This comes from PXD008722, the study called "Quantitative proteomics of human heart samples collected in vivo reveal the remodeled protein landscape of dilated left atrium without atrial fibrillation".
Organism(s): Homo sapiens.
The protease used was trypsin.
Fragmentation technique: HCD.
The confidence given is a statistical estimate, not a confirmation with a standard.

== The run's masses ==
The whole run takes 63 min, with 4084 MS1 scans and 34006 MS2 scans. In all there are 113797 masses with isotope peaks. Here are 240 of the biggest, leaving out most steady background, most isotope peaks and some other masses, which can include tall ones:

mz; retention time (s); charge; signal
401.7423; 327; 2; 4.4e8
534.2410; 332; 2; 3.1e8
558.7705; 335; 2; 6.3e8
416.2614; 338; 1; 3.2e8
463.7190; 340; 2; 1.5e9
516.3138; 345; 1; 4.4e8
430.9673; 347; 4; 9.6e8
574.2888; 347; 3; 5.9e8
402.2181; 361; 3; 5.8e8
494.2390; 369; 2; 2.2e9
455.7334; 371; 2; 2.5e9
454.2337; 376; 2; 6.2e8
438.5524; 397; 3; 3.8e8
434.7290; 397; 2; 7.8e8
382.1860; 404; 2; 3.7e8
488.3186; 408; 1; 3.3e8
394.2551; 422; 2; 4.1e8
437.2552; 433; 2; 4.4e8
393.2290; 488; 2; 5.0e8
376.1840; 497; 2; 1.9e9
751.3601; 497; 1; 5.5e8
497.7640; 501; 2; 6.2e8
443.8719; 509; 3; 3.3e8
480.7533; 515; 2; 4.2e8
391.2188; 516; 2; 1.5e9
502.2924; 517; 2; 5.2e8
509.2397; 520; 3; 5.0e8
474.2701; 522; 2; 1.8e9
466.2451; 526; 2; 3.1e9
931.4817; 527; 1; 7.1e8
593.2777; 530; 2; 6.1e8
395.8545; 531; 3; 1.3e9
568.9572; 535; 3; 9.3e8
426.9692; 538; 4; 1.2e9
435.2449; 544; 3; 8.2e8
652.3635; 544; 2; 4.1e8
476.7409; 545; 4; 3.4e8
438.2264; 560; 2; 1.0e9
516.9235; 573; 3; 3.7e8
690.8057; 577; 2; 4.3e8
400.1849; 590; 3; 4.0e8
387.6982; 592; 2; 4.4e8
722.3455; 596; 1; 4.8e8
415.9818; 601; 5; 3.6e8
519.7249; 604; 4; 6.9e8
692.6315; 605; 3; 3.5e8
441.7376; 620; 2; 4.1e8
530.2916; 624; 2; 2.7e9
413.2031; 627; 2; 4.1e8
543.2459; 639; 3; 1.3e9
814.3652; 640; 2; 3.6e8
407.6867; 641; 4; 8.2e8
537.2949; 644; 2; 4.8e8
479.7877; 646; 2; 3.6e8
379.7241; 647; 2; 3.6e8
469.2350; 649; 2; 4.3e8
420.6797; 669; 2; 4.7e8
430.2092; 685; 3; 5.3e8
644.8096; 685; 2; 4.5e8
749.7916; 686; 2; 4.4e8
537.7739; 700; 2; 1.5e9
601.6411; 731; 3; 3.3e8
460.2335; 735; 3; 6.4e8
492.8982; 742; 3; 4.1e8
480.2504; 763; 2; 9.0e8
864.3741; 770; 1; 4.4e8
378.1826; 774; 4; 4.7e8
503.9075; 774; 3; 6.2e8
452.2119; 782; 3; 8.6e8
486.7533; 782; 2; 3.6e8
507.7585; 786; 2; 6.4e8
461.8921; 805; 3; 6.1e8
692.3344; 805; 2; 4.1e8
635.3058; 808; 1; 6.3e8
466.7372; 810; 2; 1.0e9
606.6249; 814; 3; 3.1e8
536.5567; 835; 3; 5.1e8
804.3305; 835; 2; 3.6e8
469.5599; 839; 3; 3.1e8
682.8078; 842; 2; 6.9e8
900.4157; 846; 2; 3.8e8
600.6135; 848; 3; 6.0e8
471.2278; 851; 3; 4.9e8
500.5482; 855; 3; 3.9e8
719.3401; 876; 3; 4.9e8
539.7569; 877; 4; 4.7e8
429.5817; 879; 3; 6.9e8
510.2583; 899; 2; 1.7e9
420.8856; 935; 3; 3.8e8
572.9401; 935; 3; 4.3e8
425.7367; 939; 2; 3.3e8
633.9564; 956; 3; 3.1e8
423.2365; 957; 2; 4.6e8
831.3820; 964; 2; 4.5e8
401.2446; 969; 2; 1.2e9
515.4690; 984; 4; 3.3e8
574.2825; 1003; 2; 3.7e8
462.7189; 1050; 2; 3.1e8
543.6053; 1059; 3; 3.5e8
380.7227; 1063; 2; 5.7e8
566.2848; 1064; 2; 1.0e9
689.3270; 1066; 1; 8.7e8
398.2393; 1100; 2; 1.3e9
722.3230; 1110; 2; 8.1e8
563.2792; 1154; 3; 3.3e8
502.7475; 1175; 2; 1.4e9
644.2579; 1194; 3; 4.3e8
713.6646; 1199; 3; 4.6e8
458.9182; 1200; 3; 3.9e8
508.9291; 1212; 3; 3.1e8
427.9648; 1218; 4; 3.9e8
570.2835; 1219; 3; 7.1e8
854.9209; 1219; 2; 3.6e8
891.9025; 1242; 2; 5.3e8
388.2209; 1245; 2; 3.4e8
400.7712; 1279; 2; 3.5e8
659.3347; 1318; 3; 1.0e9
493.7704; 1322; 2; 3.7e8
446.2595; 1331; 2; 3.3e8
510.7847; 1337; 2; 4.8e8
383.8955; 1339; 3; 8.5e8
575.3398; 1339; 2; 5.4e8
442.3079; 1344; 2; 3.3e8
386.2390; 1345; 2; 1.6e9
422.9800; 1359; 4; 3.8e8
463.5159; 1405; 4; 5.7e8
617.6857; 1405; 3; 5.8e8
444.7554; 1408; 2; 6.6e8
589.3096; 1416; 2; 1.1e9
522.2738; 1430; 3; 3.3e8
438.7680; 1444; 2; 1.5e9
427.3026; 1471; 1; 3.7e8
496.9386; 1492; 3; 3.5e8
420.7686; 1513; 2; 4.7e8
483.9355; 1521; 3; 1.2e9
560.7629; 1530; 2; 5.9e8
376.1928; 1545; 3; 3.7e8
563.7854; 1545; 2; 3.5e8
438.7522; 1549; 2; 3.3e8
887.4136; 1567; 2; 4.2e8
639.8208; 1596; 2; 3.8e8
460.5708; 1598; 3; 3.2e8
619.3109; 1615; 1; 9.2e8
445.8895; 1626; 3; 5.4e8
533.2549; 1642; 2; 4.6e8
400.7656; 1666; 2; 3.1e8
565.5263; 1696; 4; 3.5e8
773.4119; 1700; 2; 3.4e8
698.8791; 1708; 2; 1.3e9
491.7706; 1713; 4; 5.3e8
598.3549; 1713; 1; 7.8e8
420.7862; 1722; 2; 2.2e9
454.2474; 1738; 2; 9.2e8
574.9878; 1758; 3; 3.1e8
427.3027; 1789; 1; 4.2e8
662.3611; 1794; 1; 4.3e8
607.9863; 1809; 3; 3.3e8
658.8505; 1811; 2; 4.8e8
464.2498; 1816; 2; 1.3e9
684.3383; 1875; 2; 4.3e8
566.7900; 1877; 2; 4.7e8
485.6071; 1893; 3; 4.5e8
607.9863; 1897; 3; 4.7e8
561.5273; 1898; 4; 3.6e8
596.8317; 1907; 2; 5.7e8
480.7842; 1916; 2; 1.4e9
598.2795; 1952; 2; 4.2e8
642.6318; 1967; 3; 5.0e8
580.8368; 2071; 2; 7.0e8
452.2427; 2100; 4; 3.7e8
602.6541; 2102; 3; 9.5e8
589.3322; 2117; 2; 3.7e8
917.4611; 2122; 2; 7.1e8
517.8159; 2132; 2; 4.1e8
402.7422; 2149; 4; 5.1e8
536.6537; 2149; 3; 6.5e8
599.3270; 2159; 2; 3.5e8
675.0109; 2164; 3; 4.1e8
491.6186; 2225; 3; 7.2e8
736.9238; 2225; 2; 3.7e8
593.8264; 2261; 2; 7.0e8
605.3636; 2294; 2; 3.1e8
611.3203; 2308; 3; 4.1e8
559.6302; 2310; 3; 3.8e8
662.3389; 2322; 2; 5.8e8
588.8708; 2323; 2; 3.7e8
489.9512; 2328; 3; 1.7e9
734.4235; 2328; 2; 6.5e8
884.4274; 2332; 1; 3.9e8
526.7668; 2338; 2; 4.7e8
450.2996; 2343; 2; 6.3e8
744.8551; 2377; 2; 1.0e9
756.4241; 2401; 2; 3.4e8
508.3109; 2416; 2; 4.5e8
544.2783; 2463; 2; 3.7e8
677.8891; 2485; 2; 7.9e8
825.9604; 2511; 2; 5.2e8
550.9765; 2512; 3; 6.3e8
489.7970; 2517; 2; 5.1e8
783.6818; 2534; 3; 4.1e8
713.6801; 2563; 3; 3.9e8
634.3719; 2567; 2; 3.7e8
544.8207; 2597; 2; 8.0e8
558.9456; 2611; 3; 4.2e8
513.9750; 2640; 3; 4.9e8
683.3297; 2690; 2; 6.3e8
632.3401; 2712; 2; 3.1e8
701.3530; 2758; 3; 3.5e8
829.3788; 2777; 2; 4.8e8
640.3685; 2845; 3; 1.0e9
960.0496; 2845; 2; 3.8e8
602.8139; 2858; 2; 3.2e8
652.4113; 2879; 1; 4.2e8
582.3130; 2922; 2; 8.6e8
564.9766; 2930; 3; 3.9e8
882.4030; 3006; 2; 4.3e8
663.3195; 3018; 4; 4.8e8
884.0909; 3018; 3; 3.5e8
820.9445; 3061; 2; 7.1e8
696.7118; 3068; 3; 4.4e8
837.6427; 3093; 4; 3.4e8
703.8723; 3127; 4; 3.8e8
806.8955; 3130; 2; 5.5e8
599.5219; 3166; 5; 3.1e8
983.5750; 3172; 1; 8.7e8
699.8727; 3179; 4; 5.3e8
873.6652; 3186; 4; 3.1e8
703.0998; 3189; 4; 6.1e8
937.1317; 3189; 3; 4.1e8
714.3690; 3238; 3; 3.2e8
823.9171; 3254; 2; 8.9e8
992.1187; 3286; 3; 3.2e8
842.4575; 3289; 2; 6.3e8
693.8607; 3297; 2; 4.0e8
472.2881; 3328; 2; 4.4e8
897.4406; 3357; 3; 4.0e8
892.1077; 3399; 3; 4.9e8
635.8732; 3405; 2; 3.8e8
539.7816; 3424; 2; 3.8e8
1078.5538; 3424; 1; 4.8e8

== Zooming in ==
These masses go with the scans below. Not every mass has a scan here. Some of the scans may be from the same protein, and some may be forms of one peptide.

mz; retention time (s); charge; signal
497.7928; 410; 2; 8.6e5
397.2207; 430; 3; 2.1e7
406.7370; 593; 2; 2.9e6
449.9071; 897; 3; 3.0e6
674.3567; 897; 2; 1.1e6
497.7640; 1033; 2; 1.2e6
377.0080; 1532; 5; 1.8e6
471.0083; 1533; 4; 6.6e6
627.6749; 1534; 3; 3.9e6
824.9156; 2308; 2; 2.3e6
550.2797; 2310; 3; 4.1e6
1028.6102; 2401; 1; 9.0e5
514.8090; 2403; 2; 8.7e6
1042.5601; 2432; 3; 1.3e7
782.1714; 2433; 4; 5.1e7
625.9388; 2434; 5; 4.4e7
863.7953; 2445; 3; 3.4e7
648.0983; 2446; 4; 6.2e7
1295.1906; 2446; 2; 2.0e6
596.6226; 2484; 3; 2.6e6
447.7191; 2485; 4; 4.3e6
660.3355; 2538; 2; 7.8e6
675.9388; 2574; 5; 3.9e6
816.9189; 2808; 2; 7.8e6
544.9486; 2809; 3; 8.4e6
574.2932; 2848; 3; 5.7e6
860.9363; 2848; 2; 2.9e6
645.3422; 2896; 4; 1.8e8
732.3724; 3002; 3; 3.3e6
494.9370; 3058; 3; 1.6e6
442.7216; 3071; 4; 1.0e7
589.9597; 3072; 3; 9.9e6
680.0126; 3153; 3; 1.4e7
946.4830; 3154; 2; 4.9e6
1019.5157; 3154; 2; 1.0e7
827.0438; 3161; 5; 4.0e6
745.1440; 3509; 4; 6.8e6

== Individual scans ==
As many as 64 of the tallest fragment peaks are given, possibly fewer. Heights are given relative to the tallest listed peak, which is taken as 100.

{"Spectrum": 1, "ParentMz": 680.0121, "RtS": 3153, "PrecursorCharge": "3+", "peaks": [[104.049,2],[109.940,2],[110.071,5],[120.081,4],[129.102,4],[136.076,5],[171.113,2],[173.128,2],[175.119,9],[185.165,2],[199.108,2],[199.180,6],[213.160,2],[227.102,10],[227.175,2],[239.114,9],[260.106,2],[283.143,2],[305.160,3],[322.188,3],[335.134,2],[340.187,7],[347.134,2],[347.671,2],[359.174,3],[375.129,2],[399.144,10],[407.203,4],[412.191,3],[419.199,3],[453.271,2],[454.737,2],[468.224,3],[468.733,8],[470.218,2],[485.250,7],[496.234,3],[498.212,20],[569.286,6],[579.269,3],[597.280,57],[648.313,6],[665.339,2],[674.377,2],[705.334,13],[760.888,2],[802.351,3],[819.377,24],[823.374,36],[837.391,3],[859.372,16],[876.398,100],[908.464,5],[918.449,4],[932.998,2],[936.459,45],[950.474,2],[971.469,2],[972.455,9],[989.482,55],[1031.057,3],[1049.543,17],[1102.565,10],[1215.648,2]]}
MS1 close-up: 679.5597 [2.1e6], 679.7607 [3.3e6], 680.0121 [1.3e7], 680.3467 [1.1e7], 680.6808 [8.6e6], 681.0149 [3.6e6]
Best match: THC(+57.02)VVPELIIGNGYYFR
How sure: confident, 99%
Fragment ions: 175.119 -> y1, 322.188 -> y2, 485.250 -> y3, 648.313 -> y4, 705.334 -> y5, 819.377 -> y6, 876.398 -> y7, 989.482 -> y8, 1102.565 -> y9, 1215.648 -> y10, 239.114 -> b2, 399.144 -> b3, 498.212 -> b4, 597.280 -> b5, 347.671 -> b6^2, 823.374 -> b7, 412.191 -> b7^2, 936.459 -> b8, 468.733 -> b8^2, 1049.543 -> b9, 305.160 -> y2-NH3, 468.224 -> y3-NH3, 802.351 -> y6-NH3, 859.372 -> y7-NH3, 972.455 -> y8-NH3, 579.269 -> b5-H2O, 918.449 -> b8-H2O, 470.218 -> a4, 569.286 -> a5, 908.464 -> a8, 171.113 -> internal-IG, 199.108 -> internal-PE-CO, 199.180 -> internal-LI-CO, 227.102 -> internal-PE, 227.175 -> internal-LI, 260.106 -> internal-C(+57.02)V, 335.134 -> internal-NGY, 340.187 -> internal-PEL, 359.174 -> internal-C(+57.02)VV, 453.271 -> internal-PELI, 496.234 -> internal-HC(+57.02)VV, 110.071 -> immonium H, 120.081 -> immonium F, 136.076 -> immonium Y

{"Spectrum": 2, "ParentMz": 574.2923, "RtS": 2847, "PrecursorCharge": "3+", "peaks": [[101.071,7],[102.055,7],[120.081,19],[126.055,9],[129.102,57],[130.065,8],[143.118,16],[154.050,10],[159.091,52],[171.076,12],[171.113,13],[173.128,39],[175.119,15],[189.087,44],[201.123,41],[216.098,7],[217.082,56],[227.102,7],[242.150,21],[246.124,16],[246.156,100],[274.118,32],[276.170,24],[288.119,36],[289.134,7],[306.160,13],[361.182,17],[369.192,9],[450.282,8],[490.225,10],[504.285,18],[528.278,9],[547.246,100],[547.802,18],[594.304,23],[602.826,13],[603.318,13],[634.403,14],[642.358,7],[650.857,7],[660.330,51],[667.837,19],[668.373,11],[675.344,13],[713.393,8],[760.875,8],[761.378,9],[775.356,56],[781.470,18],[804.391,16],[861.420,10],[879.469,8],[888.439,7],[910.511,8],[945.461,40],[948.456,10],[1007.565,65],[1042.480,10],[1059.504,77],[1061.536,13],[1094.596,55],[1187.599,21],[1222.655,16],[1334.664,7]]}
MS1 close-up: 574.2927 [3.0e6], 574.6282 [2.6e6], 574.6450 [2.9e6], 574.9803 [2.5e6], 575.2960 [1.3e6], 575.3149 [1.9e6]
Best match: ISWFKNGLDLGEDAR
How sure: confident, 99%
Fragment ions: 175.119 -> y1, 246.156 -> y2, 361.182 -> y3, 490.225 -> y4, 547.246 -> y5, 660.330 -> y6, 775.356 -> y7, 888.439 -> y8, 945.461 -> y9, 1059.504 -> y10, 1187.599 -> y11, 594.304 -> y11^2, 1334.664 -> y12, 667.837 -> y12^2, 760.875 -> y13^2, 804.391 -> y14^2, 201.123 -> b2, 1061.536 -> b9, 1042.480 -> y10-NH3, 369.192 -> b3-H2O, 173.128 -> a2, 143.118 -> internal-GL-CO, 171.113 -> internal-GL, 246.124 -> internal-SW-CO, 274.118 -> internal-SW, 276.170 -> internal-FK, 102.055 -> immonium E, 120.081 -> immonium F, 159.091 -> immonium W, 761.378 -> y13^2 iso1
Likely also present: SEAVLQSPEFAIFRK [z=3] - 217.082 -> b2, 288.119 -> b3, 450.282 -> y3, 634.403 -> y5, 781.470 -> y6, 910.511 -> y7, 1007.565 -> y8, 1094.596 -> y9, 1222.655 -> y10

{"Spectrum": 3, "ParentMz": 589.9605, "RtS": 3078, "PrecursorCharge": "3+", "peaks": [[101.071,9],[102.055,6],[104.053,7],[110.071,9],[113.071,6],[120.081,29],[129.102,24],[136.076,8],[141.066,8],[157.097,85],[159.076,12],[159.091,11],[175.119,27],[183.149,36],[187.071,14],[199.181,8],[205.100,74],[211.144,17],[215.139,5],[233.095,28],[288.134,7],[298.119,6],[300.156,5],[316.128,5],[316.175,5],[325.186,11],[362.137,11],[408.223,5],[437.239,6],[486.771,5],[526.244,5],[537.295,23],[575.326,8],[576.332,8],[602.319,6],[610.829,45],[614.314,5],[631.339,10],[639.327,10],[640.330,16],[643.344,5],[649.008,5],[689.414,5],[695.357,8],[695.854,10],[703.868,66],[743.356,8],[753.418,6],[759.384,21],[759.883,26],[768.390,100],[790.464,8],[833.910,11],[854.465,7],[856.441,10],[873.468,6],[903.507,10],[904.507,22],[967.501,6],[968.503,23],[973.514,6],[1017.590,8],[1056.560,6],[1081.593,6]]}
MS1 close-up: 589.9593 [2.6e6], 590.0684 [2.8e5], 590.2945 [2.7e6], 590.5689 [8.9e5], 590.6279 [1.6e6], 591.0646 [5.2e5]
Best match: TMEWFTVLEHYRR
How sure: confident, 99%
Fragment ions: 175.119 -> y1, 631.339 -> y4, 316.175 -> y4^2, 873.468 -> y6, 437.239 -> y6^2, 486.771 -> y7^2, 537.295 -> y8^2, 610.829 -> y9^2, 703.868 -> y10^2, 768.390 -> y11^2, 833.910 -> y12^2, 233.095 -> b2, 362.137 -> b3, 614.314 -> y4-NH3, 743.356 -> y5-NH3, 856.441 -> y6-NH3, 1056.560 -> y8-NH3, 602.319 -> y9-NH3^2, 695.357 -> y10-NH3^2, 759.384 -> y11-H2O^2, 759.883 -> y11-NH3^2, 205.100 -> a2, 288.134 -> internal-EW-CO, 298.119 -> internal-EW-H2O, 316.128 -> internal-EW, 102.055 -> immonium E, 104.053 -> immonium M, 110.071 -> immonium H, 120.081 -> immonium F, 136.076 -> immonium Y, 159.091 -> immonium W, 695.854 -> y10-NH3^2 iso1

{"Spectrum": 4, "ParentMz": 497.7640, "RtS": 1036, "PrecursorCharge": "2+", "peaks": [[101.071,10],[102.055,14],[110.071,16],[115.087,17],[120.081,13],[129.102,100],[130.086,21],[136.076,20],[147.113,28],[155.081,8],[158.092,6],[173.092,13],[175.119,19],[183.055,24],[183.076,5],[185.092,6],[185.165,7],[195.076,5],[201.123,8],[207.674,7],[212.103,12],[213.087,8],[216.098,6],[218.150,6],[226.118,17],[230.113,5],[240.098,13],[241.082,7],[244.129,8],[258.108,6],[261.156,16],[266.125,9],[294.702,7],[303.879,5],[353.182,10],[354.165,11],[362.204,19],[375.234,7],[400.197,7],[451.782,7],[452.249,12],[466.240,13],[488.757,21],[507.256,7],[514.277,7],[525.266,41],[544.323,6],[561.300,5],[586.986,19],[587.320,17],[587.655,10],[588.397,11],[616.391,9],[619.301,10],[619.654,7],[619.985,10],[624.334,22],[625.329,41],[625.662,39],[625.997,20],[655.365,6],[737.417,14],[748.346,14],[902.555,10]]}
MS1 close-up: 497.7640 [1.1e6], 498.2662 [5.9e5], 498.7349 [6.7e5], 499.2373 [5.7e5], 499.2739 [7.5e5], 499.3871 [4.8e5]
Best match: QELVYTNK
How sure: confident, 99%
Fragment ions: 147.113 -> y1, 261.156 -> y2, 362.204 -> y3, 525.266 -> y4, 624.334 -> y5, 737.417 -> y6, 258.108 -> b2, 129.102 -> y1-H2O, 130.086 -> y1-NH3, 244.129 -> y2-NH3, 507.256 -> y4-H2O, 240.098 -> b2-H2O, 241.082 -> b2-NH3, 353.182 -> b3-H2O, 354.165 -> b3-NH3, 452.249 -> b4-H2O, 101.071 -> a1, 230.113 -> a2, 488.757 -> precursor-H2O^2, 102.055 -> immonium E, 136.076 -> immonium Y

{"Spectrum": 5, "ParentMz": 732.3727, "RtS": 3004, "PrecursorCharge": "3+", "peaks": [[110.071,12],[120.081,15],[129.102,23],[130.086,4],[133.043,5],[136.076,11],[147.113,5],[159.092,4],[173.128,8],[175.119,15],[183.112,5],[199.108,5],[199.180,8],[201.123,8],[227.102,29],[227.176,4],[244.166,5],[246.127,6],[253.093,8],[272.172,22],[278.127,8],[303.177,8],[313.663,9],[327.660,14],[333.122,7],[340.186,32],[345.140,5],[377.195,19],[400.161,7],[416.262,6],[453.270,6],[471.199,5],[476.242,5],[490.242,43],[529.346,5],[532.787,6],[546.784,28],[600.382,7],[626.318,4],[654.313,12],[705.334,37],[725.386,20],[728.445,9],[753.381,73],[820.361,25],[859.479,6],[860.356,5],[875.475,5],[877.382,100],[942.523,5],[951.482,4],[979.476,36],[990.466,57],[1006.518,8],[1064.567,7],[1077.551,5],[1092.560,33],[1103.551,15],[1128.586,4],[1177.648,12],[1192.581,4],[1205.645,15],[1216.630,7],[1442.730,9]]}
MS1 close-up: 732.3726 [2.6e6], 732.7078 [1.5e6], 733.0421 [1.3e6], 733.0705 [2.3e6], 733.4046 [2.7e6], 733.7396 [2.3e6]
Best match: RTHC(+57.02)VVPELIIGN(+0.98)GYYFR
How sure: confident, 99%
Fragment ions: 175.119 -> y1, 705.334 -> y5, 820.361 -> y6, 877.382 -> y7, 990.466 -> y8, 1103.551 -> y9, 1216.630 -> y10, 1442.730 -> y12, 278.127 -> b4^2, 654.313 -> b5, 327.660 -> b5^2, 753.381 -> b6, 377.195 -> b6^2, 979.476 -> b8, 490.242 -> b8^2, 1092.560 -> b9, 546.784 -> b9^2, 1205.645 -> b10, 860.356 -> y7-NH3, 626.318 -> a5, 725.386 -> a6, 951.482 -> a8, 1064.567 -> a9, 1177.648 -> a10, 199.108 -> internal-PE-CO, 199.180 -> internal-LI-CO, 227.102 -> internal-PE, 227.176 -> internal-LI, 340.186 -> internal-PEL, 453.270 -> internal-PELI, 110.071 -> immonium H, 120.081 -> immonium F, 133.043 -> immonium C(cam), 136.076 -> immonium Y

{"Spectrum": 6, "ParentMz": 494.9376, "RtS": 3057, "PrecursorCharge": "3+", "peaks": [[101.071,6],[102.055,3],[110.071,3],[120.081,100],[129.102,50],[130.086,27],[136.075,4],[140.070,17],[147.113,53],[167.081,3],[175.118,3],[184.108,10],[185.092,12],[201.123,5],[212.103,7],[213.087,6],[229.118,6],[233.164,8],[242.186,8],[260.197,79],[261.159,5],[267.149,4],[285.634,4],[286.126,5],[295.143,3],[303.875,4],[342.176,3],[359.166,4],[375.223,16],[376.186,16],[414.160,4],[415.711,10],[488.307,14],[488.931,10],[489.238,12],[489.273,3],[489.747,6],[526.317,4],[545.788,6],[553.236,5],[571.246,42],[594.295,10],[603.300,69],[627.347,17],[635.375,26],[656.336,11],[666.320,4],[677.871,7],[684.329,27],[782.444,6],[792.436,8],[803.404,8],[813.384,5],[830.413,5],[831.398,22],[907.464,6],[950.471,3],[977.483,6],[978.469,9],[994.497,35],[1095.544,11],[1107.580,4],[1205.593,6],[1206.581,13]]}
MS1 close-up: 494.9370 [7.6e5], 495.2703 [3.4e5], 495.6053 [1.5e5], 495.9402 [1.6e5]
Best match: QTSDRLFFLDLK
How sure: confident, 99%
Fragment ions: 147.113 -> y1, 260.197 -> y2, 375.223 -> y3, 488.307 -> y4, 635.375 -> y5, 782.444 -> y6, 526.317 -> y8^2, 627.347 -> y10^2, 677.871 -> y11^2, 129.102 -> y1-H2O, 130.086 -> y1-NH3, 242.186 -> y2-H2O, 212.103 -> b2-H2O, 213.087 -> b2-NH3, 414.160 -> b4-H2O, 571.246 -> b5-NH3, 285.634 -> b5-H2O^2, 286.126 -> b5-NH3^2, 684.329 -> b6-NH3, 342.176 -> b6-H2O^2, 830.413 -> b7-H2O, 831.398 -> b7-NH3, 415.711 -> b7-H2O^2, 977.483 -> b8-H2O, 978.469 -> b8-NH3, 545.788 -> b9-H2O^2, 1205.593 -> b10-H2O, 1206.581 -> b10-NH3, 603.300 -> b10-H2O^2, 101.071 -> a1, 488.931 -> precursor-H2O^3, 201.123 -> internal-LD-CO, 229.118 -> internal-LD, 233.164 -> internal-LF-CO, 261.159 -> internal-LF, 267.149 -> internal-FF-CO, 295.143 -> internal-FF, 359.166 -> internal-SDR, 376.186 -> internal-FLD, 489.273 -> internal-FLDL, 120.081 -> immonium F

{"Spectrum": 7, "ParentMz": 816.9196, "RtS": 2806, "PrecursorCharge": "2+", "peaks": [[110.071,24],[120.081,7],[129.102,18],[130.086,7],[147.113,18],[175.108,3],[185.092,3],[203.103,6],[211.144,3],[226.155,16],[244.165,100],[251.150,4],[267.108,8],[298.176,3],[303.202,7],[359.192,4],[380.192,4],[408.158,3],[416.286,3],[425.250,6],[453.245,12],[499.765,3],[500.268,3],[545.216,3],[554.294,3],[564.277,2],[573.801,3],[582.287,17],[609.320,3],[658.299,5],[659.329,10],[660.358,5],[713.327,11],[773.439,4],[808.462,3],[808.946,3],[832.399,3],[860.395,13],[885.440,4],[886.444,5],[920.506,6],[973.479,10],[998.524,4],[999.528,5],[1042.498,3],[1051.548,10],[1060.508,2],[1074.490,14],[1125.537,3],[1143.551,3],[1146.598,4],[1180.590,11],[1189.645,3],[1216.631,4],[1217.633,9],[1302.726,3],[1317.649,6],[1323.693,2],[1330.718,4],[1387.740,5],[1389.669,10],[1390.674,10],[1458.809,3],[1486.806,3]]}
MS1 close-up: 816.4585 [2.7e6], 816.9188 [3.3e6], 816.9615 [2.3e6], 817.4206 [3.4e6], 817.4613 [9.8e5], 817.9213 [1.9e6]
Best match: TTIHEMFLSTLDPK
How sure: confident, 99%
Fragment ions: 147.113 -> y1, 244.165 -> y2, 359.192 -> y3, 660.358 -> y6, 773.439 -> y7, 920.506 -> y8, 1051.548 -> y9, 1180.590 -> y10, 1317.649 -> y11, 659.329 -> y11^2, 203.103 -> b2, 453.245 -> b4, 582.287 -> b5, 713.327 -> b6, 860.395 -> b7, 973.479 -> b8, 1060.508 -> b9, 1389.669 -> b12, 129.102 -> y1-H2O, 130.086 -> y1-NH3, 226.155 -> y2-H2O, 185.092 -> b2-H2O, 298.176 -> b3-H2O, 564.277 -> b5-H2O, 1042.498 -> b9-H2O, 1143.551 -> b10-H2O, 175.108 -> a2, 425.250 -> a4, 554.294 -> a5, 832.399 -> a7, 251.150 -> internal-IH, 267.108 -> internal-HE, 380.192 -> internal-IHE, 408.158 -> internal-EMF, 545.216 -> internal-HEMF, 110.071 -> immonium H, 120.081 -> immonium F, 1390.674 -> b12 iso1
Likely also present: NLRESGVELFAIGVK [z=2] - 303.202 -> y3, 416.286 -> y4, 885.440 -> b8, 998.524 -> b9, 1216.631 -> b11

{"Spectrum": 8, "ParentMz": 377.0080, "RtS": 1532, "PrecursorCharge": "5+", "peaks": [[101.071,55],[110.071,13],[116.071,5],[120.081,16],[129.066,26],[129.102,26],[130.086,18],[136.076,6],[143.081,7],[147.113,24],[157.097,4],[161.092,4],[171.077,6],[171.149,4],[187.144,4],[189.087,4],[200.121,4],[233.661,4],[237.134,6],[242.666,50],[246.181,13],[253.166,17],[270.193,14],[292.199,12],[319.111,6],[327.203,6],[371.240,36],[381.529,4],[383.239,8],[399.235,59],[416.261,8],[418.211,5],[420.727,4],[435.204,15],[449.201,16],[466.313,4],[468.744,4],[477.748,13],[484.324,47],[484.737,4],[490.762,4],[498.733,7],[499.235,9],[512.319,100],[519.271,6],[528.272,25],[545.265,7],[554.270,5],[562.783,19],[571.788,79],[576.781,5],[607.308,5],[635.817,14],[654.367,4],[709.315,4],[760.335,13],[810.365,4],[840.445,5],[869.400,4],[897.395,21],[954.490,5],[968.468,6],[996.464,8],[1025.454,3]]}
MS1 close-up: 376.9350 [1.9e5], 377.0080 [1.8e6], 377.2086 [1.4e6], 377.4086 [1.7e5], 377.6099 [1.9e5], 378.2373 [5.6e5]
Best match: LREIVGASTNWRDHVK
How sure: confident, 99%
Fragment ions: 147.113 -> y1, 246.181 -> y2, 383.239 -> y3, 654.367 -> y5, 840.445 -> y6, 420.727 -> y6^2, 954.490 -> y7, 477.748 -> y7^2, 528.272 -> y8^2, 571.788 -> y9^2, 381.529 -> y9^3, 607.308 -> y10^2, 635.817 -> y11^2, 270.193 -> b2, 399.235 -> b3, 200.121 -> b3^2, 512.319 -> b4, 129.102 -> y1-H2O, 130.086 -> y1-NH3, 468.744 -> y7-H2O^2, 519.271 -> y8-H2O^2, 562.783 -> y9-H2O^2, 253.166 -> b2-NH3, 371.240 -> a3, 484.324 -> a4, 101.071 -> internal-GA-CO, 129.066 -> internal-GA, 157.097 -> internal-VG, 161.092 -> internal-ST-CO, 171.077 -> internal-ST-H2O, 189.087 -> internal-ST, 237.134 -> internal-HV, 110.071 -> immonium H

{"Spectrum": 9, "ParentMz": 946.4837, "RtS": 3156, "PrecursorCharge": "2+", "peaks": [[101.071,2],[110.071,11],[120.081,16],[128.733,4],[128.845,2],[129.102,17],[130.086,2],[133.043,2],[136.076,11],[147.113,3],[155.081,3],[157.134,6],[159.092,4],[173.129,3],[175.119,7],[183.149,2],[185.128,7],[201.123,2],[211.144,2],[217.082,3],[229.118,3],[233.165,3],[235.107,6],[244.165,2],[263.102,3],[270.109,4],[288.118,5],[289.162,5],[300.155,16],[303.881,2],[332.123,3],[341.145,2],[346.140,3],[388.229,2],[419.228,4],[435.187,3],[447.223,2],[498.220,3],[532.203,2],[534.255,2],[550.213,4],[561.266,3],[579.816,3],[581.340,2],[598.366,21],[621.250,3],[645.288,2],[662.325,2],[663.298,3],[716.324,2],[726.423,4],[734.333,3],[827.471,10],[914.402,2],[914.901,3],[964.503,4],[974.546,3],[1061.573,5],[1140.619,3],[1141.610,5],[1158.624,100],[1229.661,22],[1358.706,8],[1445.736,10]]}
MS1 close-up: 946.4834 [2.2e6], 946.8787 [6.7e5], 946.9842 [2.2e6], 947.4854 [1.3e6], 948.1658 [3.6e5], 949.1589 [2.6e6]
Best match: ALDFSEAPSFTQPLVNR
How sure: confident, 99%
Fragment ions: 175.119 -> y1, 289.162 -> y2, 388.229 -> y3, 598.366 -> y5, 726.423 -> y6, 827.471 -> y7, 974.546 -> y8, 1061.573 -> y9, 1158.624 -> y10, 579.816 -> y10^2, 1229.661 -> y11, 1358.706 -> y12, 1445.736 -> y13, 185.128 -> b2, 300.155 -> b3, 447.223 -> b4, 534.255 -> b5, 663.298 -> b6, 734.333 -> b7, 581.340 -> y5-NH3, 1140.619 -> y10-H2O, 645.288 -> b6-H2O, 716.324 -> b7-H2O, 157.134 -> a2, 419.228 -> a4, 183.149 -> internal-PL-CO, 201.123 -> internal-LD-CO, 211.144 -> internal-PL, 217.082 -> internal-SE, 229.118 -> internal-LD, 235.107 -> internal-FS, 263.102 -> internal-DF, 270.109 -> internal-SEA-H2O, 288.118 -> internal-SEA, 435.187 -> internal-FSEA, 561.266 -> internal-PSFTQ, 101.071 -> immonium Q, 120.081 -> immonium F

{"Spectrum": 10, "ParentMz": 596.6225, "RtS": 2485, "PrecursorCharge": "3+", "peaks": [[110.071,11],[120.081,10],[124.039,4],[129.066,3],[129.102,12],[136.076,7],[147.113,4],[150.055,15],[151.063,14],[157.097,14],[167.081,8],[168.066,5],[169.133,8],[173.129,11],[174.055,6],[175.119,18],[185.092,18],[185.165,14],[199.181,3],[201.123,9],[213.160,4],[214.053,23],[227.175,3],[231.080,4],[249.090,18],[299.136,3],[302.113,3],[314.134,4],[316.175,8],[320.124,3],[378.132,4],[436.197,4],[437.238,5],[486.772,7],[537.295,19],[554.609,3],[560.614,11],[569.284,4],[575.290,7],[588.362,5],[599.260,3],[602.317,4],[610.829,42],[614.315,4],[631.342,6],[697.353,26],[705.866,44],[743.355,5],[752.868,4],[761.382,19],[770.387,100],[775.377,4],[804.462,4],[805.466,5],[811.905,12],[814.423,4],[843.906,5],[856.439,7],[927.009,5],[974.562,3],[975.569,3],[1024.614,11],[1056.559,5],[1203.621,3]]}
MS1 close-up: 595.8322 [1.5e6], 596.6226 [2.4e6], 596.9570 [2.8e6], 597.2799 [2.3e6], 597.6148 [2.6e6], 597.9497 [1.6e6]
Against scan 3, this peptide measures about 19.99 Da heavier. Shared peaks include scan 3's y1, y4, y4^2, y6^2, y7^2, y8^2 and y9^2. Moved by the same mass, divided by the ion's charge: that scan's y12^2 to 843.906.
Best match: TM(+15.99)EW(+3.99)FTVLEHYRR
How sure: fairly confident, 90%
Fragment ions: 175.119 -> y1, 631.342 -> y4, 316.175 -> y4^2, 437.238 -> y6^2, 486.772 -> y7^2, 537.295 -> y8^2, 610.829 -> y9^2, 705.866 -> y10^2, 770.387 -> y11^2, 843.906 -> y12^2, 249.090 -> b2, 378.132 -> b3, 614.315 -> y4-NH3, 743.355 -> y5-NH3, 856.439 -> y6-NH3, 1056.559 -> y8-NH3, 1203.621 -> y9-NH3, 602.317 -> y9-NH3^2, 697.353 -> y10-NH3^2, 761.382 -> y11-H2O^2, 811.905 -> y12-CH4SO^2, 185.092 -> b2-CH4SO, 231.080 -> b2-H2O, 314.134 -> b3-CH4SO, 575.290 -> precursor-CH4SO^3, 173.129 -> internal-TV-CO, 185.165 -> internal-VL-CO, 201.123 -> internal-TV, 213.160 -> internal-VL, 302.113 -> internal-EW(+3.99)-H2O, 320.124 -> internal-EW(+3.99), 110.071 -> immonium H, 120.081 -> immonium F, 136.076 -> immonium Y

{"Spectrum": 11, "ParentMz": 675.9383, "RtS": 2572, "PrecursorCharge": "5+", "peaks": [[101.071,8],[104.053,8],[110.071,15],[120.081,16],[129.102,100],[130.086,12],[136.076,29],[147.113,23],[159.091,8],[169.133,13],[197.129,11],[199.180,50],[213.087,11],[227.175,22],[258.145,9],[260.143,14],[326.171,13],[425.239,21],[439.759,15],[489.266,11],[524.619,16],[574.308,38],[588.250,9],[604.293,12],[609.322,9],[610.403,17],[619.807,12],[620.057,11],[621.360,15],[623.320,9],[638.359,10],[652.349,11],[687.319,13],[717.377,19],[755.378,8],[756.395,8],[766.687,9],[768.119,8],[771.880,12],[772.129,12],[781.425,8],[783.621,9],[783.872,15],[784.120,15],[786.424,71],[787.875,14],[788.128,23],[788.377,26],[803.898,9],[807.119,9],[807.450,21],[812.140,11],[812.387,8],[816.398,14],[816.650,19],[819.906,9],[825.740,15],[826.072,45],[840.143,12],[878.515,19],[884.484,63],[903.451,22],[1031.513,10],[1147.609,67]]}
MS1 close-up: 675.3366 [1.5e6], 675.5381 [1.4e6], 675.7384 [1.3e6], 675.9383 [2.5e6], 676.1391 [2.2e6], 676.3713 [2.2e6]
Best match: no confident match

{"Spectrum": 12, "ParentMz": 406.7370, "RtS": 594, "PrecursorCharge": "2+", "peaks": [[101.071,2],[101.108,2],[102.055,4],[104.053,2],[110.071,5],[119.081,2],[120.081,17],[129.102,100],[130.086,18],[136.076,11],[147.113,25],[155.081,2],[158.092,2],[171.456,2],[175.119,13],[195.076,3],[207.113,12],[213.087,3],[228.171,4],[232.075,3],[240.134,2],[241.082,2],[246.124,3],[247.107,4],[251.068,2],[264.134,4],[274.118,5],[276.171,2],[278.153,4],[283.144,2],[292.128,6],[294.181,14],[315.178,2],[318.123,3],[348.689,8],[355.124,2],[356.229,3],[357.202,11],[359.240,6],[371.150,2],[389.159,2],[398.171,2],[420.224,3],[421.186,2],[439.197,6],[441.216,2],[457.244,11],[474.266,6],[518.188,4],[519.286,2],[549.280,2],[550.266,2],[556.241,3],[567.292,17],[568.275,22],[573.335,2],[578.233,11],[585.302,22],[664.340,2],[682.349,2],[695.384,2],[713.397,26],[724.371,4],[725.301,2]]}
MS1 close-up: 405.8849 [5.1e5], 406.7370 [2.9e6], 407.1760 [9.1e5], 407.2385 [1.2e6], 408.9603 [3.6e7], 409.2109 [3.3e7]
Best match: VKAGYFK
How sure: tentative, 55%
Competing matches: KVAGYFK, doubtful, 20%
Fragment ions, taking the likeliest candidate: 147.113 -> y1, 294.181 -> y2, 457.244 -> y3, 585.302 -> y5, 713.397 -> y6, 357.202 -> y6^2, 228.171 -> b2, 356.229 -> b4, 519.286 -> b5, 129.102 -> y1-H2O, 130.086 -> y1-NH3, 276.171 -> y2-H2O, 568.275 -> y5-NH3, 348.689 -> y6-NH3^2, 292.128 -> internal-AGY, 420.224 -> internal-KAGY, 439.197 -> internal-AGYF, 101.108 -> immonium K, 120.081 -> immonium F, 136.076 -> immonium Y

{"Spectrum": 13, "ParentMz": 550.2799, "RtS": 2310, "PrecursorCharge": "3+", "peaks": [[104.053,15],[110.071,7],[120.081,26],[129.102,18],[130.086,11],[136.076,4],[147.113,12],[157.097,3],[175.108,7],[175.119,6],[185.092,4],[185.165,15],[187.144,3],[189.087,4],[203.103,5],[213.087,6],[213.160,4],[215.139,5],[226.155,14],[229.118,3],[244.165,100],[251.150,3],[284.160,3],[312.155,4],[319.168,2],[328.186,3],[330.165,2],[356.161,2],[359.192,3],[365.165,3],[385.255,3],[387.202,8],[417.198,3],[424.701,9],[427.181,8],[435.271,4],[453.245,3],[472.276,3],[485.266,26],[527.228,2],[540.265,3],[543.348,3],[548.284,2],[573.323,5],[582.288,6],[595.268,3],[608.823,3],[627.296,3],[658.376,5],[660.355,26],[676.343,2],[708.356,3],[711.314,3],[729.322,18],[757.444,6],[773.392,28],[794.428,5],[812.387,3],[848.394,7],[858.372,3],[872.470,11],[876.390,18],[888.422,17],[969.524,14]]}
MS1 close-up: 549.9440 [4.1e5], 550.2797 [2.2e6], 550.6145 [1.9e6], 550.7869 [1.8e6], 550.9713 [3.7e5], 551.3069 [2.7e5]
Against scan 7, this peptide measures about 15.99 Da heavier. Shared peaks include that scan's b2, b4, b5, y1, y2, y3 and y6. Moved by the same mass: that scan's b6 to 729.322, b7 to 876.390.
Best match: TTIHEM(+15.99)FLSTLDPK
How sure: confident, 99%
Fragment ions: 147.113 -> y1, 244.165 -> y2, 359.192 -> y3, 472.276 -> y4, 573.323 -> y5, 660.355 -> y6, 203.103 -> b2, 453.245 -> b4, 582.288 -> b5, 729.322 -> b6, 365.165 -> b6^2, 876.390 -> b7, 129.102 -> y1-H2O, 130.086 -> y1-NH3, 226.155 -> y2-H2O, 185.092 -> b2-H2O, 711.314 -> b6-H2O, 356.161 -> b6-H2O^2, 812.387 -> b7-CH4SO, 858.372 -> b7-H2O, 175.108 -> a2, 848.394 -> a7, 187.144 -> internal-TI-CO, 189.087 -> internal-ST, 213.087 -> internal-DP, 215.139 -> internal-TI, 229.118 -> internal-LD, 251.150 -> internal-IH, 312.155 -> internal-TLD-H2O, 330.165 -> internal-TLD, 417.198 -> internal-STLD, 527.228 -> internal-IHEM(+15.99), 104.053 -> immonium M, 110.071 -> immonium H, 120.081 -> immonium F
Likely also present: LVDPQEMLR [z=2] - 175.119 -> y1, 213.160 -> b2, 328.186 -> b3, 548.284 -> y4, 676.343 -> y5, 773.392 -> y6, 888.422 -> y7

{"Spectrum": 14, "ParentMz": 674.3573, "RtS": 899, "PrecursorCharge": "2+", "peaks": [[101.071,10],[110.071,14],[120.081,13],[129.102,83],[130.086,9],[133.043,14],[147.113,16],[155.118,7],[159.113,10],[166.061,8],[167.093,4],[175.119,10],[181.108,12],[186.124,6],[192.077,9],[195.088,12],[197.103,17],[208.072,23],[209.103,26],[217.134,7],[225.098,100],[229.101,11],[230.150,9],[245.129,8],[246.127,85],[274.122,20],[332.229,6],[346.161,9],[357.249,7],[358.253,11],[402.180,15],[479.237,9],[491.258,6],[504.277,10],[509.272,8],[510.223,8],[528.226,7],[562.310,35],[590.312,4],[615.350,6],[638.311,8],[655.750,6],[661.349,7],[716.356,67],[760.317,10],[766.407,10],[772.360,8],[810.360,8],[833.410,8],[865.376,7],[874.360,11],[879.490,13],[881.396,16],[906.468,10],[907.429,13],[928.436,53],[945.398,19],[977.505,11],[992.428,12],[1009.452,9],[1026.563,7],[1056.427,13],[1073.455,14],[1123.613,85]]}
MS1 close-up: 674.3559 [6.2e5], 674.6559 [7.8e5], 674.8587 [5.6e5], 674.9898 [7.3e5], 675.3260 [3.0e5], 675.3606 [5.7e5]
Best match: SHPFIKEYQAK
How sure: confident, 99%
Fragment ions: 147.113 -> y1, 509.272 -> y4, 638.311 -> y5, 766.407 -> y6, 879.490 -> y7, 1026.563 -> y8, 1123.613 -> y9, 562.310 -> y9^2, 225.098 -> b2, 129.102 -> y1-H2O, 130.086 -> y1-NH3, 491.258 -> y4-H2O, 197.103 -> a2, 615.350 -> internal-PFIKE, 101.071 -> immonium Q, 110.071 -> immonium H, 120.081 -> immonium F

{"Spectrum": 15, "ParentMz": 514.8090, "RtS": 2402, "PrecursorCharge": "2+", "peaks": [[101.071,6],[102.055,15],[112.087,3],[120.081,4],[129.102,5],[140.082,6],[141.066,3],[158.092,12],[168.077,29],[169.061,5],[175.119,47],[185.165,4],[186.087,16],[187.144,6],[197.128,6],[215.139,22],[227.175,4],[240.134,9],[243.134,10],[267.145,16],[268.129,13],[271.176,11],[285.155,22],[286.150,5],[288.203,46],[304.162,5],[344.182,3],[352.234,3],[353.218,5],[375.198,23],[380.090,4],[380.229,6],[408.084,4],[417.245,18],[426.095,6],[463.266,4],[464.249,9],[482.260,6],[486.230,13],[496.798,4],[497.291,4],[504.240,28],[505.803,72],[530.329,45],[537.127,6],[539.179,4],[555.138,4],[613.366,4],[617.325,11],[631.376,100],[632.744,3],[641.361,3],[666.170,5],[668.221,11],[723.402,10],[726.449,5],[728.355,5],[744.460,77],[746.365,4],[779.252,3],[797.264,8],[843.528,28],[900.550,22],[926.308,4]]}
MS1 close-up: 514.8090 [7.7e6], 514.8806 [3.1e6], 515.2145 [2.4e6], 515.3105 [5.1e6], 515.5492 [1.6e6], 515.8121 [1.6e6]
Best match: QGVLTLEIR
How sure: confident, 99%
Fragment ions: 175.119 -> y1, 288.203 -> y2, 417.245 -> y3, 530.329 -> y4, 631.376 -> y5, 744.460 -> y6, 843.528 -> y7, 900.550 -> y8, 186.087 -> b2, 285.155 -> b3, 271.176 -> y2-NH3, 613.366 -> y5-H2O, 726.449 -> y6-H2O, 168.077 -> b2-H2O, 169.061 -> b2-NH3, 267.145 -> b3-H2O, 268.129 -> b3-NH3, 380.229 -> b4-H2O, 482.260 -> b5-NH3, 723.402 -> b7-H2O, 101.071 -> a1, 158.092 -> a2, 505.803 -> precursor-H2O^2, 187.144 -> internal-LT-CO, 197.128 -> internal-LT-H2O, 215.139 -> internal-LT, 243.134 -> internal-LE, 344.182 -> internal-TLE, 102.055 -> immonium E, 112.087 -> immonium R-NH3

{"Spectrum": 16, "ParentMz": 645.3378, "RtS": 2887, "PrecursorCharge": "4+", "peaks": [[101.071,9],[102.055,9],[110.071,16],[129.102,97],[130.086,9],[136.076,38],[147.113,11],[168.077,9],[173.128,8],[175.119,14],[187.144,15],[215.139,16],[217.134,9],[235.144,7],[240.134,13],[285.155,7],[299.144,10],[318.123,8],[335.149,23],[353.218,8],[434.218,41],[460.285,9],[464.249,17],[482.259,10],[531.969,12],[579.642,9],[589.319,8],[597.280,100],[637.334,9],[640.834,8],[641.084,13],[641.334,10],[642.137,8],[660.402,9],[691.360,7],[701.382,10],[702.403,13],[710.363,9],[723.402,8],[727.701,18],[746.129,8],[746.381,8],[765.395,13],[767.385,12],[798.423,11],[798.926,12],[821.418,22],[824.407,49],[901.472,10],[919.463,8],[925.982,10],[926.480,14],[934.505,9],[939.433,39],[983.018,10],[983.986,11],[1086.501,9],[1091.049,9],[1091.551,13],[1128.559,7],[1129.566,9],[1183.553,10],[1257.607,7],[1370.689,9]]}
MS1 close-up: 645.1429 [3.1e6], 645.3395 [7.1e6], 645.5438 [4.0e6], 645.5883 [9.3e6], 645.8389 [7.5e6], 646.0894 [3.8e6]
Best match: QGVLTLEIRKPC(+57.02)PFDGGIYVC(+57.02)R
How sure: confident, 99%
Fragment ions: 175.119 -> y1, 335.149 -> y2, 168.077 -> y2^2, 434.218 -> y3, 597.280 -> y4, 299.144 -> y4^2, 710.363 -> y5, 767.385 -> y6, 824.407 -> y7, 939.433 -> y8, 1086.501 -> y9, 1183.553 -> y10, 919.463 -> y15^2, 983.986 -> y16^2, 1091.049 -> y18^2, 727.701 -> y18^3, 765.395 -> y19^3, 798.423 -> y20^3, 285.155 -> b3, 318.123 -> y2-NH3, 482.259 -> b5-NH3, 723.402 -> b7-H2O, 925.982 -> b17-H2O^2, 926.480 -> b17-NH3^2, 983.018 -> b18-NH3^2, 101.071 -> a1, 640.834 -> precursor-H2O^4, 641.084 -> precursor-NH3^4, 187.144 -> internal-LT-CO, 215.139 -> internal-LT, 102.055 -> immonium E, 136.076 -> immonium Y, 641.334 -> precursor-NH3^4 iso1, 1091.551 -> y18^2 iso1

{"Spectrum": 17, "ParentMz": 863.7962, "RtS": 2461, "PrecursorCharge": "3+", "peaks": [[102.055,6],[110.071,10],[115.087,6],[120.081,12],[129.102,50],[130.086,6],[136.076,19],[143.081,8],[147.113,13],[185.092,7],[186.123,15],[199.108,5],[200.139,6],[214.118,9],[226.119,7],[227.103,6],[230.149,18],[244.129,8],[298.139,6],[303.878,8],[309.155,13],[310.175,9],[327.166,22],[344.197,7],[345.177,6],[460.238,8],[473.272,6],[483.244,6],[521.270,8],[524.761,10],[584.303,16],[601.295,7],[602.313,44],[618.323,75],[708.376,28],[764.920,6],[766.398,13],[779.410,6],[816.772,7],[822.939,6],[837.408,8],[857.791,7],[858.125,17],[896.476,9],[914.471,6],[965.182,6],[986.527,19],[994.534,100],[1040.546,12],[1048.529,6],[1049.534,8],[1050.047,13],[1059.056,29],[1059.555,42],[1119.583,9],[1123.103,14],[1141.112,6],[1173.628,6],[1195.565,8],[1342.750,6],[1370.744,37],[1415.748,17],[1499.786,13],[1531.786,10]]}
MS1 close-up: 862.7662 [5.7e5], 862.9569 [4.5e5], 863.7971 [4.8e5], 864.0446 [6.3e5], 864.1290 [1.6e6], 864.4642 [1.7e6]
Best match: AATTKEPVFIPRPGITYEPPNYK
How sure: confident, 99%
Fragment ions: 147.113 -> y1, 310.175 -> y2, 521.270 -> y4, 618.323 -> y5, 1531.786 -> y13, 766.398 -> y13^2, 822.939 -> y14^2, 896.476 -> y15^2, 994.534 -> y17^2, 1059.056 -> y18^2, 1123.103 -> y19^2, 1173.628 -> y20^2, 143.081 -> b2, 244.129 -> b3, 345.177 -> b4, 473.272 -> b5, 602.313 -> b6, 986.527 -> b18^2, 129.102 -> y1-H2O, 130.086 -> y1-NH3, 601.295 -> y5-NH3, 1050.047 -> y18-H2O^2, 226.119 -> b3-H2O, 327.166 -> b4-H2O, 584.303 -> b6-H2O, 115.087 -> a2, 857.791 -> precursor-H2O^3, 858.125 -> precursor-NH3^3, 199.108 -> internal-EP-CO, 227.103 -> internal-EP, 230.149 -> internal-TK, 309.155 -> internal-PPN, 344.197 -> internal-PVF, 460.238 -> internal-TTKE, 102.055 -> immonium E, 120.081 -> immonium F, 136.076 -> immonium Y, 1059.555 -> y18^2 iso1

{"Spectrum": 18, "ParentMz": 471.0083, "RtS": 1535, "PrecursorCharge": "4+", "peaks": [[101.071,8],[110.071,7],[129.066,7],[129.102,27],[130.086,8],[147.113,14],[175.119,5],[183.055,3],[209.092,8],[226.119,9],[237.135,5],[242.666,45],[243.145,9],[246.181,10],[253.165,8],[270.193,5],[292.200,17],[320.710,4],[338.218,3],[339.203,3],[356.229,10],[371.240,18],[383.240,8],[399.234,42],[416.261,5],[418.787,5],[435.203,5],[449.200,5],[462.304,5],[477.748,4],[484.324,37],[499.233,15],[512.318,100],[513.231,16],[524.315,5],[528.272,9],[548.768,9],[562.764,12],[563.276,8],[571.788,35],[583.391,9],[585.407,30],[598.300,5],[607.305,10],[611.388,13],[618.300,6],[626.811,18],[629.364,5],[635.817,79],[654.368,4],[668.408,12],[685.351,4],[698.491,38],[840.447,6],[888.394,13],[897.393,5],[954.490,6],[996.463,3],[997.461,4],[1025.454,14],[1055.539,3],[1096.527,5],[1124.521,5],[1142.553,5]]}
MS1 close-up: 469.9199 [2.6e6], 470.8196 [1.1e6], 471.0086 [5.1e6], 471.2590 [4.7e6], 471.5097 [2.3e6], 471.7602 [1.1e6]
Same neutral mass as scan 8, at another charge and at about the same time. Shared peaks include scan 8's y5, y6, y7, y7^2, y8^2, y9^2, y10^2 and y11^2.
Best match: LREIVGASTNWRDHVK
How sure: confident, 99%
Fragment ions: 147.113 -> y1, 246.181 -> y2, 383.240 -> y3, 654.368 -> y5, 840.447 -> y6, 954.490 -> y7, 477.748 -> y7^2, 1055.539 -> y8, 528.272 -> y8^2, 571.788 -> y9^2, 607.305 -> y10^2, 635.817 -> y11^2, 685.351 -> y12^2, 270.193 -> b2, 399.234 -> b3, 512.318 -> b4, 611.388 -> b5, 668.408 -> b6, 129.102 -> y1-H2O, 130.086 -> y1-NH3, 563.276 -> y9-NH3^2, 598.300 -> y10-H2O^2, 626.811 -> y11-H2O^2, 253.165 -> b2-NH3, 371.240 -> a3, 484.324 -> a4, 583.391 -> a5, 101.071 -> internal-GA-CO, 129.066 -> internal-GA, 237.135 -> internal-HV, 110.071 -> immonium H

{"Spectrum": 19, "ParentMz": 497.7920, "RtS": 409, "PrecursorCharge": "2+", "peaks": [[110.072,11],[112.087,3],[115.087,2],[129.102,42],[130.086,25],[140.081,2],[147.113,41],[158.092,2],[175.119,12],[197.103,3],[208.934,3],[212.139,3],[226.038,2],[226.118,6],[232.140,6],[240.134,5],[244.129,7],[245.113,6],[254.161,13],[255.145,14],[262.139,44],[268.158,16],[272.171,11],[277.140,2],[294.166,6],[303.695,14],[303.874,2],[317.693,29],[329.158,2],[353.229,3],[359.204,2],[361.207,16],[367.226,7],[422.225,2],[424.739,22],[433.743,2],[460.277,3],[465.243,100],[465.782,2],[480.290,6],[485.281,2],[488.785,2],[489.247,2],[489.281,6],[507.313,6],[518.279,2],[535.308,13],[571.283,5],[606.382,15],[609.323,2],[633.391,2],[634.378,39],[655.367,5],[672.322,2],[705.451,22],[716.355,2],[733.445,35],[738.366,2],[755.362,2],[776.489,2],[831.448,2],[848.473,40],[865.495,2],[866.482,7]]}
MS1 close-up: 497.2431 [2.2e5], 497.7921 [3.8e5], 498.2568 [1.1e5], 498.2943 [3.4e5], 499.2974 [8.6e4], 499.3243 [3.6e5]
Best match: HRQIVVDK
How sure: confident, 99%
Fragment ions: 147.113 -> y1, 262.139 -> y2, 361.207 -> y3, 460.277 -> y4, 294.166 -> b2, 422.225 -> b3, 535.308 -> b4, 268.158 -> b4^2, 634.378 -> b5, 317.693 -> b5^2, 733.445 -> b6, 367.226 -> b6^2, 848.473 -> b7, 424.739 -> b7^2, 129.102 -> y1-H2O, 130.086 -> y1-NH3, 244.129 -> y2-H2O, 245.113 -> y2-NH3, 277.140 -> b2-NH3, 518.279 -> b4-NH3, 831.448 -> b7-NH3, 507.313 -> a4, 606.382 -> a5, 705.451 -> a6, 488.785 -> precursor-H2O^2, 489.281 -> precursor-NH3^2, 110.072 -> immonium H, 112.087 -> immonium R-NH3

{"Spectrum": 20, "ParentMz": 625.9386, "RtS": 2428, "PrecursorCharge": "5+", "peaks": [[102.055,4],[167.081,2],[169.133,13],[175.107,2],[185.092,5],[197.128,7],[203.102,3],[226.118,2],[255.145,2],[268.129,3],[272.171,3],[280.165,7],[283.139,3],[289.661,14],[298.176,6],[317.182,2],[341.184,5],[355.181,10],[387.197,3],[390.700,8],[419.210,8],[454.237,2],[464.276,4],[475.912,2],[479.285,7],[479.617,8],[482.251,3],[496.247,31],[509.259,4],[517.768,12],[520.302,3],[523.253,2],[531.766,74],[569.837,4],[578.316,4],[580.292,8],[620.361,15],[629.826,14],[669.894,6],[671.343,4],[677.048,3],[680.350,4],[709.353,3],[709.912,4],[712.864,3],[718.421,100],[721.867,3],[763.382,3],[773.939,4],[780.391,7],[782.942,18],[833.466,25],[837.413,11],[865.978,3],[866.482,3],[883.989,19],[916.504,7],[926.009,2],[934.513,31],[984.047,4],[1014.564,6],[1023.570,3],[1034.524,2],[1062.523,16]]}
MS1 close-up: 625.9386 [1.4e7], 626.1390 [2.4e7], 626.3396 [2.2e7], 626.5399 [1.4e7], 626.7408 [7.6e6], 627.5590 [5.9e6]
Best match: VRAHNMAGPGAPVTTTEPVTVQEILQRPR
How sure: confident, 99%
Fragment ions: 272.171 -> y2, 520.302 -> y8^2, 569.837 -> y9^2, 620.361 -> y10^2, 669.894 -> y11^2, 718.421 -> y12^2, 479.285 -> y12^3, 782.942 -> y13^2, 833.466 -> y14^2, 883.989 -> y15^2, 934.513 -> y16^2, 984.047 -> y17^2, 464.276 -> b4, 578.316 -> b5, 289.661 -> b5^2, 709.353 -> b6, 355.181 -> b6^2, 780.391 -> b7, 390.700 -> b7^2, 837.413 -> b8, 419.210 -> b8^2, 496.247 -> b10^2, 1062.523 -> b11, 531.766 -> b11^2, 580.292 -> b12^2, 387.197 -> b12^3, 629.826 -> b13^2, 680.350 -> b14^2, 255.145 -> y2-NH3, 709.912 -> y12-NH3^2, 773.939 -> y13-H2O^2, 1023.570 -> y18-H2O^2, 523.253 -> b11-NH3^2, 671.343 -> b14-H2O^2, 721.867 -> b15-H2O^2, 1034.524 -> a11, 169.133 -> internal-PV-CO, 175.107 -> internal-TT-CO, 185.092 -> internal-TT-H2O, 197.128 -> internal-PV, 203.102 -> internal-TT, 226.118 -> internal-AGP, 280.165 -> internal-PVT-H2O, 283.139 -> internal-AGPG, 298.176 -> internal-PVT, 102.055 -> immonium E, 479.617 -> y12^3 iso1

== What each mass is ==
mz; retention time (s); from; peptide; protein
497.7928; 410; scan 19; HRQIVVDK; C6
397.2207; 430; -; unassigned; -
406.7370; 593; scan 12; VKAGYFK (uncertain); -
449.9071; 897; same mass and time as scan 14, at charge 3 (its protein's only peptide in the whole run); SHPFIKEYQAK; COPE (rests on one peptide)
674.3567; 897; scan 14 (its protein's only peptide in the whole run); SHPFIKEYQAK; COPE (rests on one peptide)
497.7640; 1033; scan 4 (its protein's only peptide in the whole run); QELVYTNK; OPTN (rests on one peptide)
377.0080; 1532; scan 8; LREIVGASTNWRDHVK; ACOT9
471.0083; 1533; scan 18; LREIVGASTNWRDHVK; ACOT9
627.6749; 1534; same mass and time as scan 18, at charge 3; LREIVGASTNWRDHVK; ACOT9
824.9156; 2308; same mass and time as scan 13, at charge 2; TTIHEM(+15.99)FLSTLDPK; ACOT9
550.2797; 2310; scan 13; TTIHEM(+15.99)FLSTLDPK; ACOT9
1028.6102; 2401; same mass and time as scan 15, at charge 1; QGVLTLEIR; MYBPC3
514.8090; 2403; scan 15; QGVLTLEIR; MYBPC3
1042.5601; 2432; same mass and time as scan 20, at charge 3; VRAHNMAGPGAPVTTTEPVTVQEILQRPR; MYBPC3
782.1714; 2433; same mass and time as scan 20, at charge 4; VRAHNMAGPGAPVTTTEPVTVQEILQRPR; MYBPC3
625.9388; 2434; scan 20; VRAHNMAGPGAPVTTTEPVTVQEILQRPR; MYBPC3
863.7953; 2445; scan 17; AATTKEPVFIPRPGITYEPPNYK; MYBPC3
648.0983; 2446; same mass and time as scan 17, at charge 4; AATTKEPVFIPRPGITYEPPNYK; MYBPC3
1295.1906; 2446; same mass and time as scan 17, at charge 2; AATTKEPVFIPRPGITYEPPNYK; MYBPC3
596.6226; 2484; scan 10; TM(+15.99)EW(+3.99)FTVLEHYRR; MYBPC3
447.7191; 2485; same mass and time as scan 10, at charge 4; TM(+15.99)EW(+3.99)FTVLEHYRR; MYBPC3
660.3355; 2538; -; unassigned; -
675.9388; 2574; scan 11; unassigned; -
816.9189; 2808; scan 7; TTIHEMFLSTLDPK; ACOT9
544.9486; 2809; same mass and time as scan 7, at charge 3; TTIHEMFLSTLDPK; ACOT9
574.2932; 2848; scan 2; ISWFKNGLDLGEDAR; MYBPC3
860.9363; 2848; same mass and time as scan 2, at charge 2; ISWFKNGLDLGEDAR; MYBPC3
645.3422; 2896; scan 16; QGVLTLEIRKPC(+57.02)PFDGGIYVC(+57.02)R; MYBPC3
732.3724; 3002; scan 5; RTHC(+57.02)VVPELIIGN(+0.98)GYYFR; MYBPC3
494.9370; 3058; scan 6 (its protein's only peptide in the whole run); QTSDRLFFLDLK; SLC27A1 (rests on one peptide)
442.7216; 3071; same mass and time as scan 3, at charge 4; TMEWFTVLEHYRR; MYBPC3
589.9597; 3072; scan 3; TMEWFTVLEHYRR; MYBPC3
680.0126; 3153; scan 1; THC(+57.02)VVPELIIGNGYYFR; MYBPC3
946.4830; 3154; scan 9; ALDFSEAPSFTQPLVNR; MYBPC3
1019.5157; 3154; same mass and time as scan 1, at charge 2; THC(+57.02)VVPELIIGNGYYFR; MYBPC3
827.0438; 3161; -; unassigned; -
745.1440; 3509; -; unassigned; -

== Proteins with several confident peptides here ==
- Scans 1, 2, 3, 5, 9, 10, 15, 16, 17 and 20: 9 peptides of Myosin-binding protein C, cardiac-type (MYBPC3, Q14896). These scans cover residues 944-972, 1109-1138, 1151-1190, 1212-1226 and 1233-1254 of its 1274 residues.
- Scans 7, 8, 13 and 18: 2 peptides of Acyl-coenzyme A thioesterase 9, mitochondrial (ACOT9, Q9Y305). These scans cover residues 44-59 and 259-272 of its 439 residues.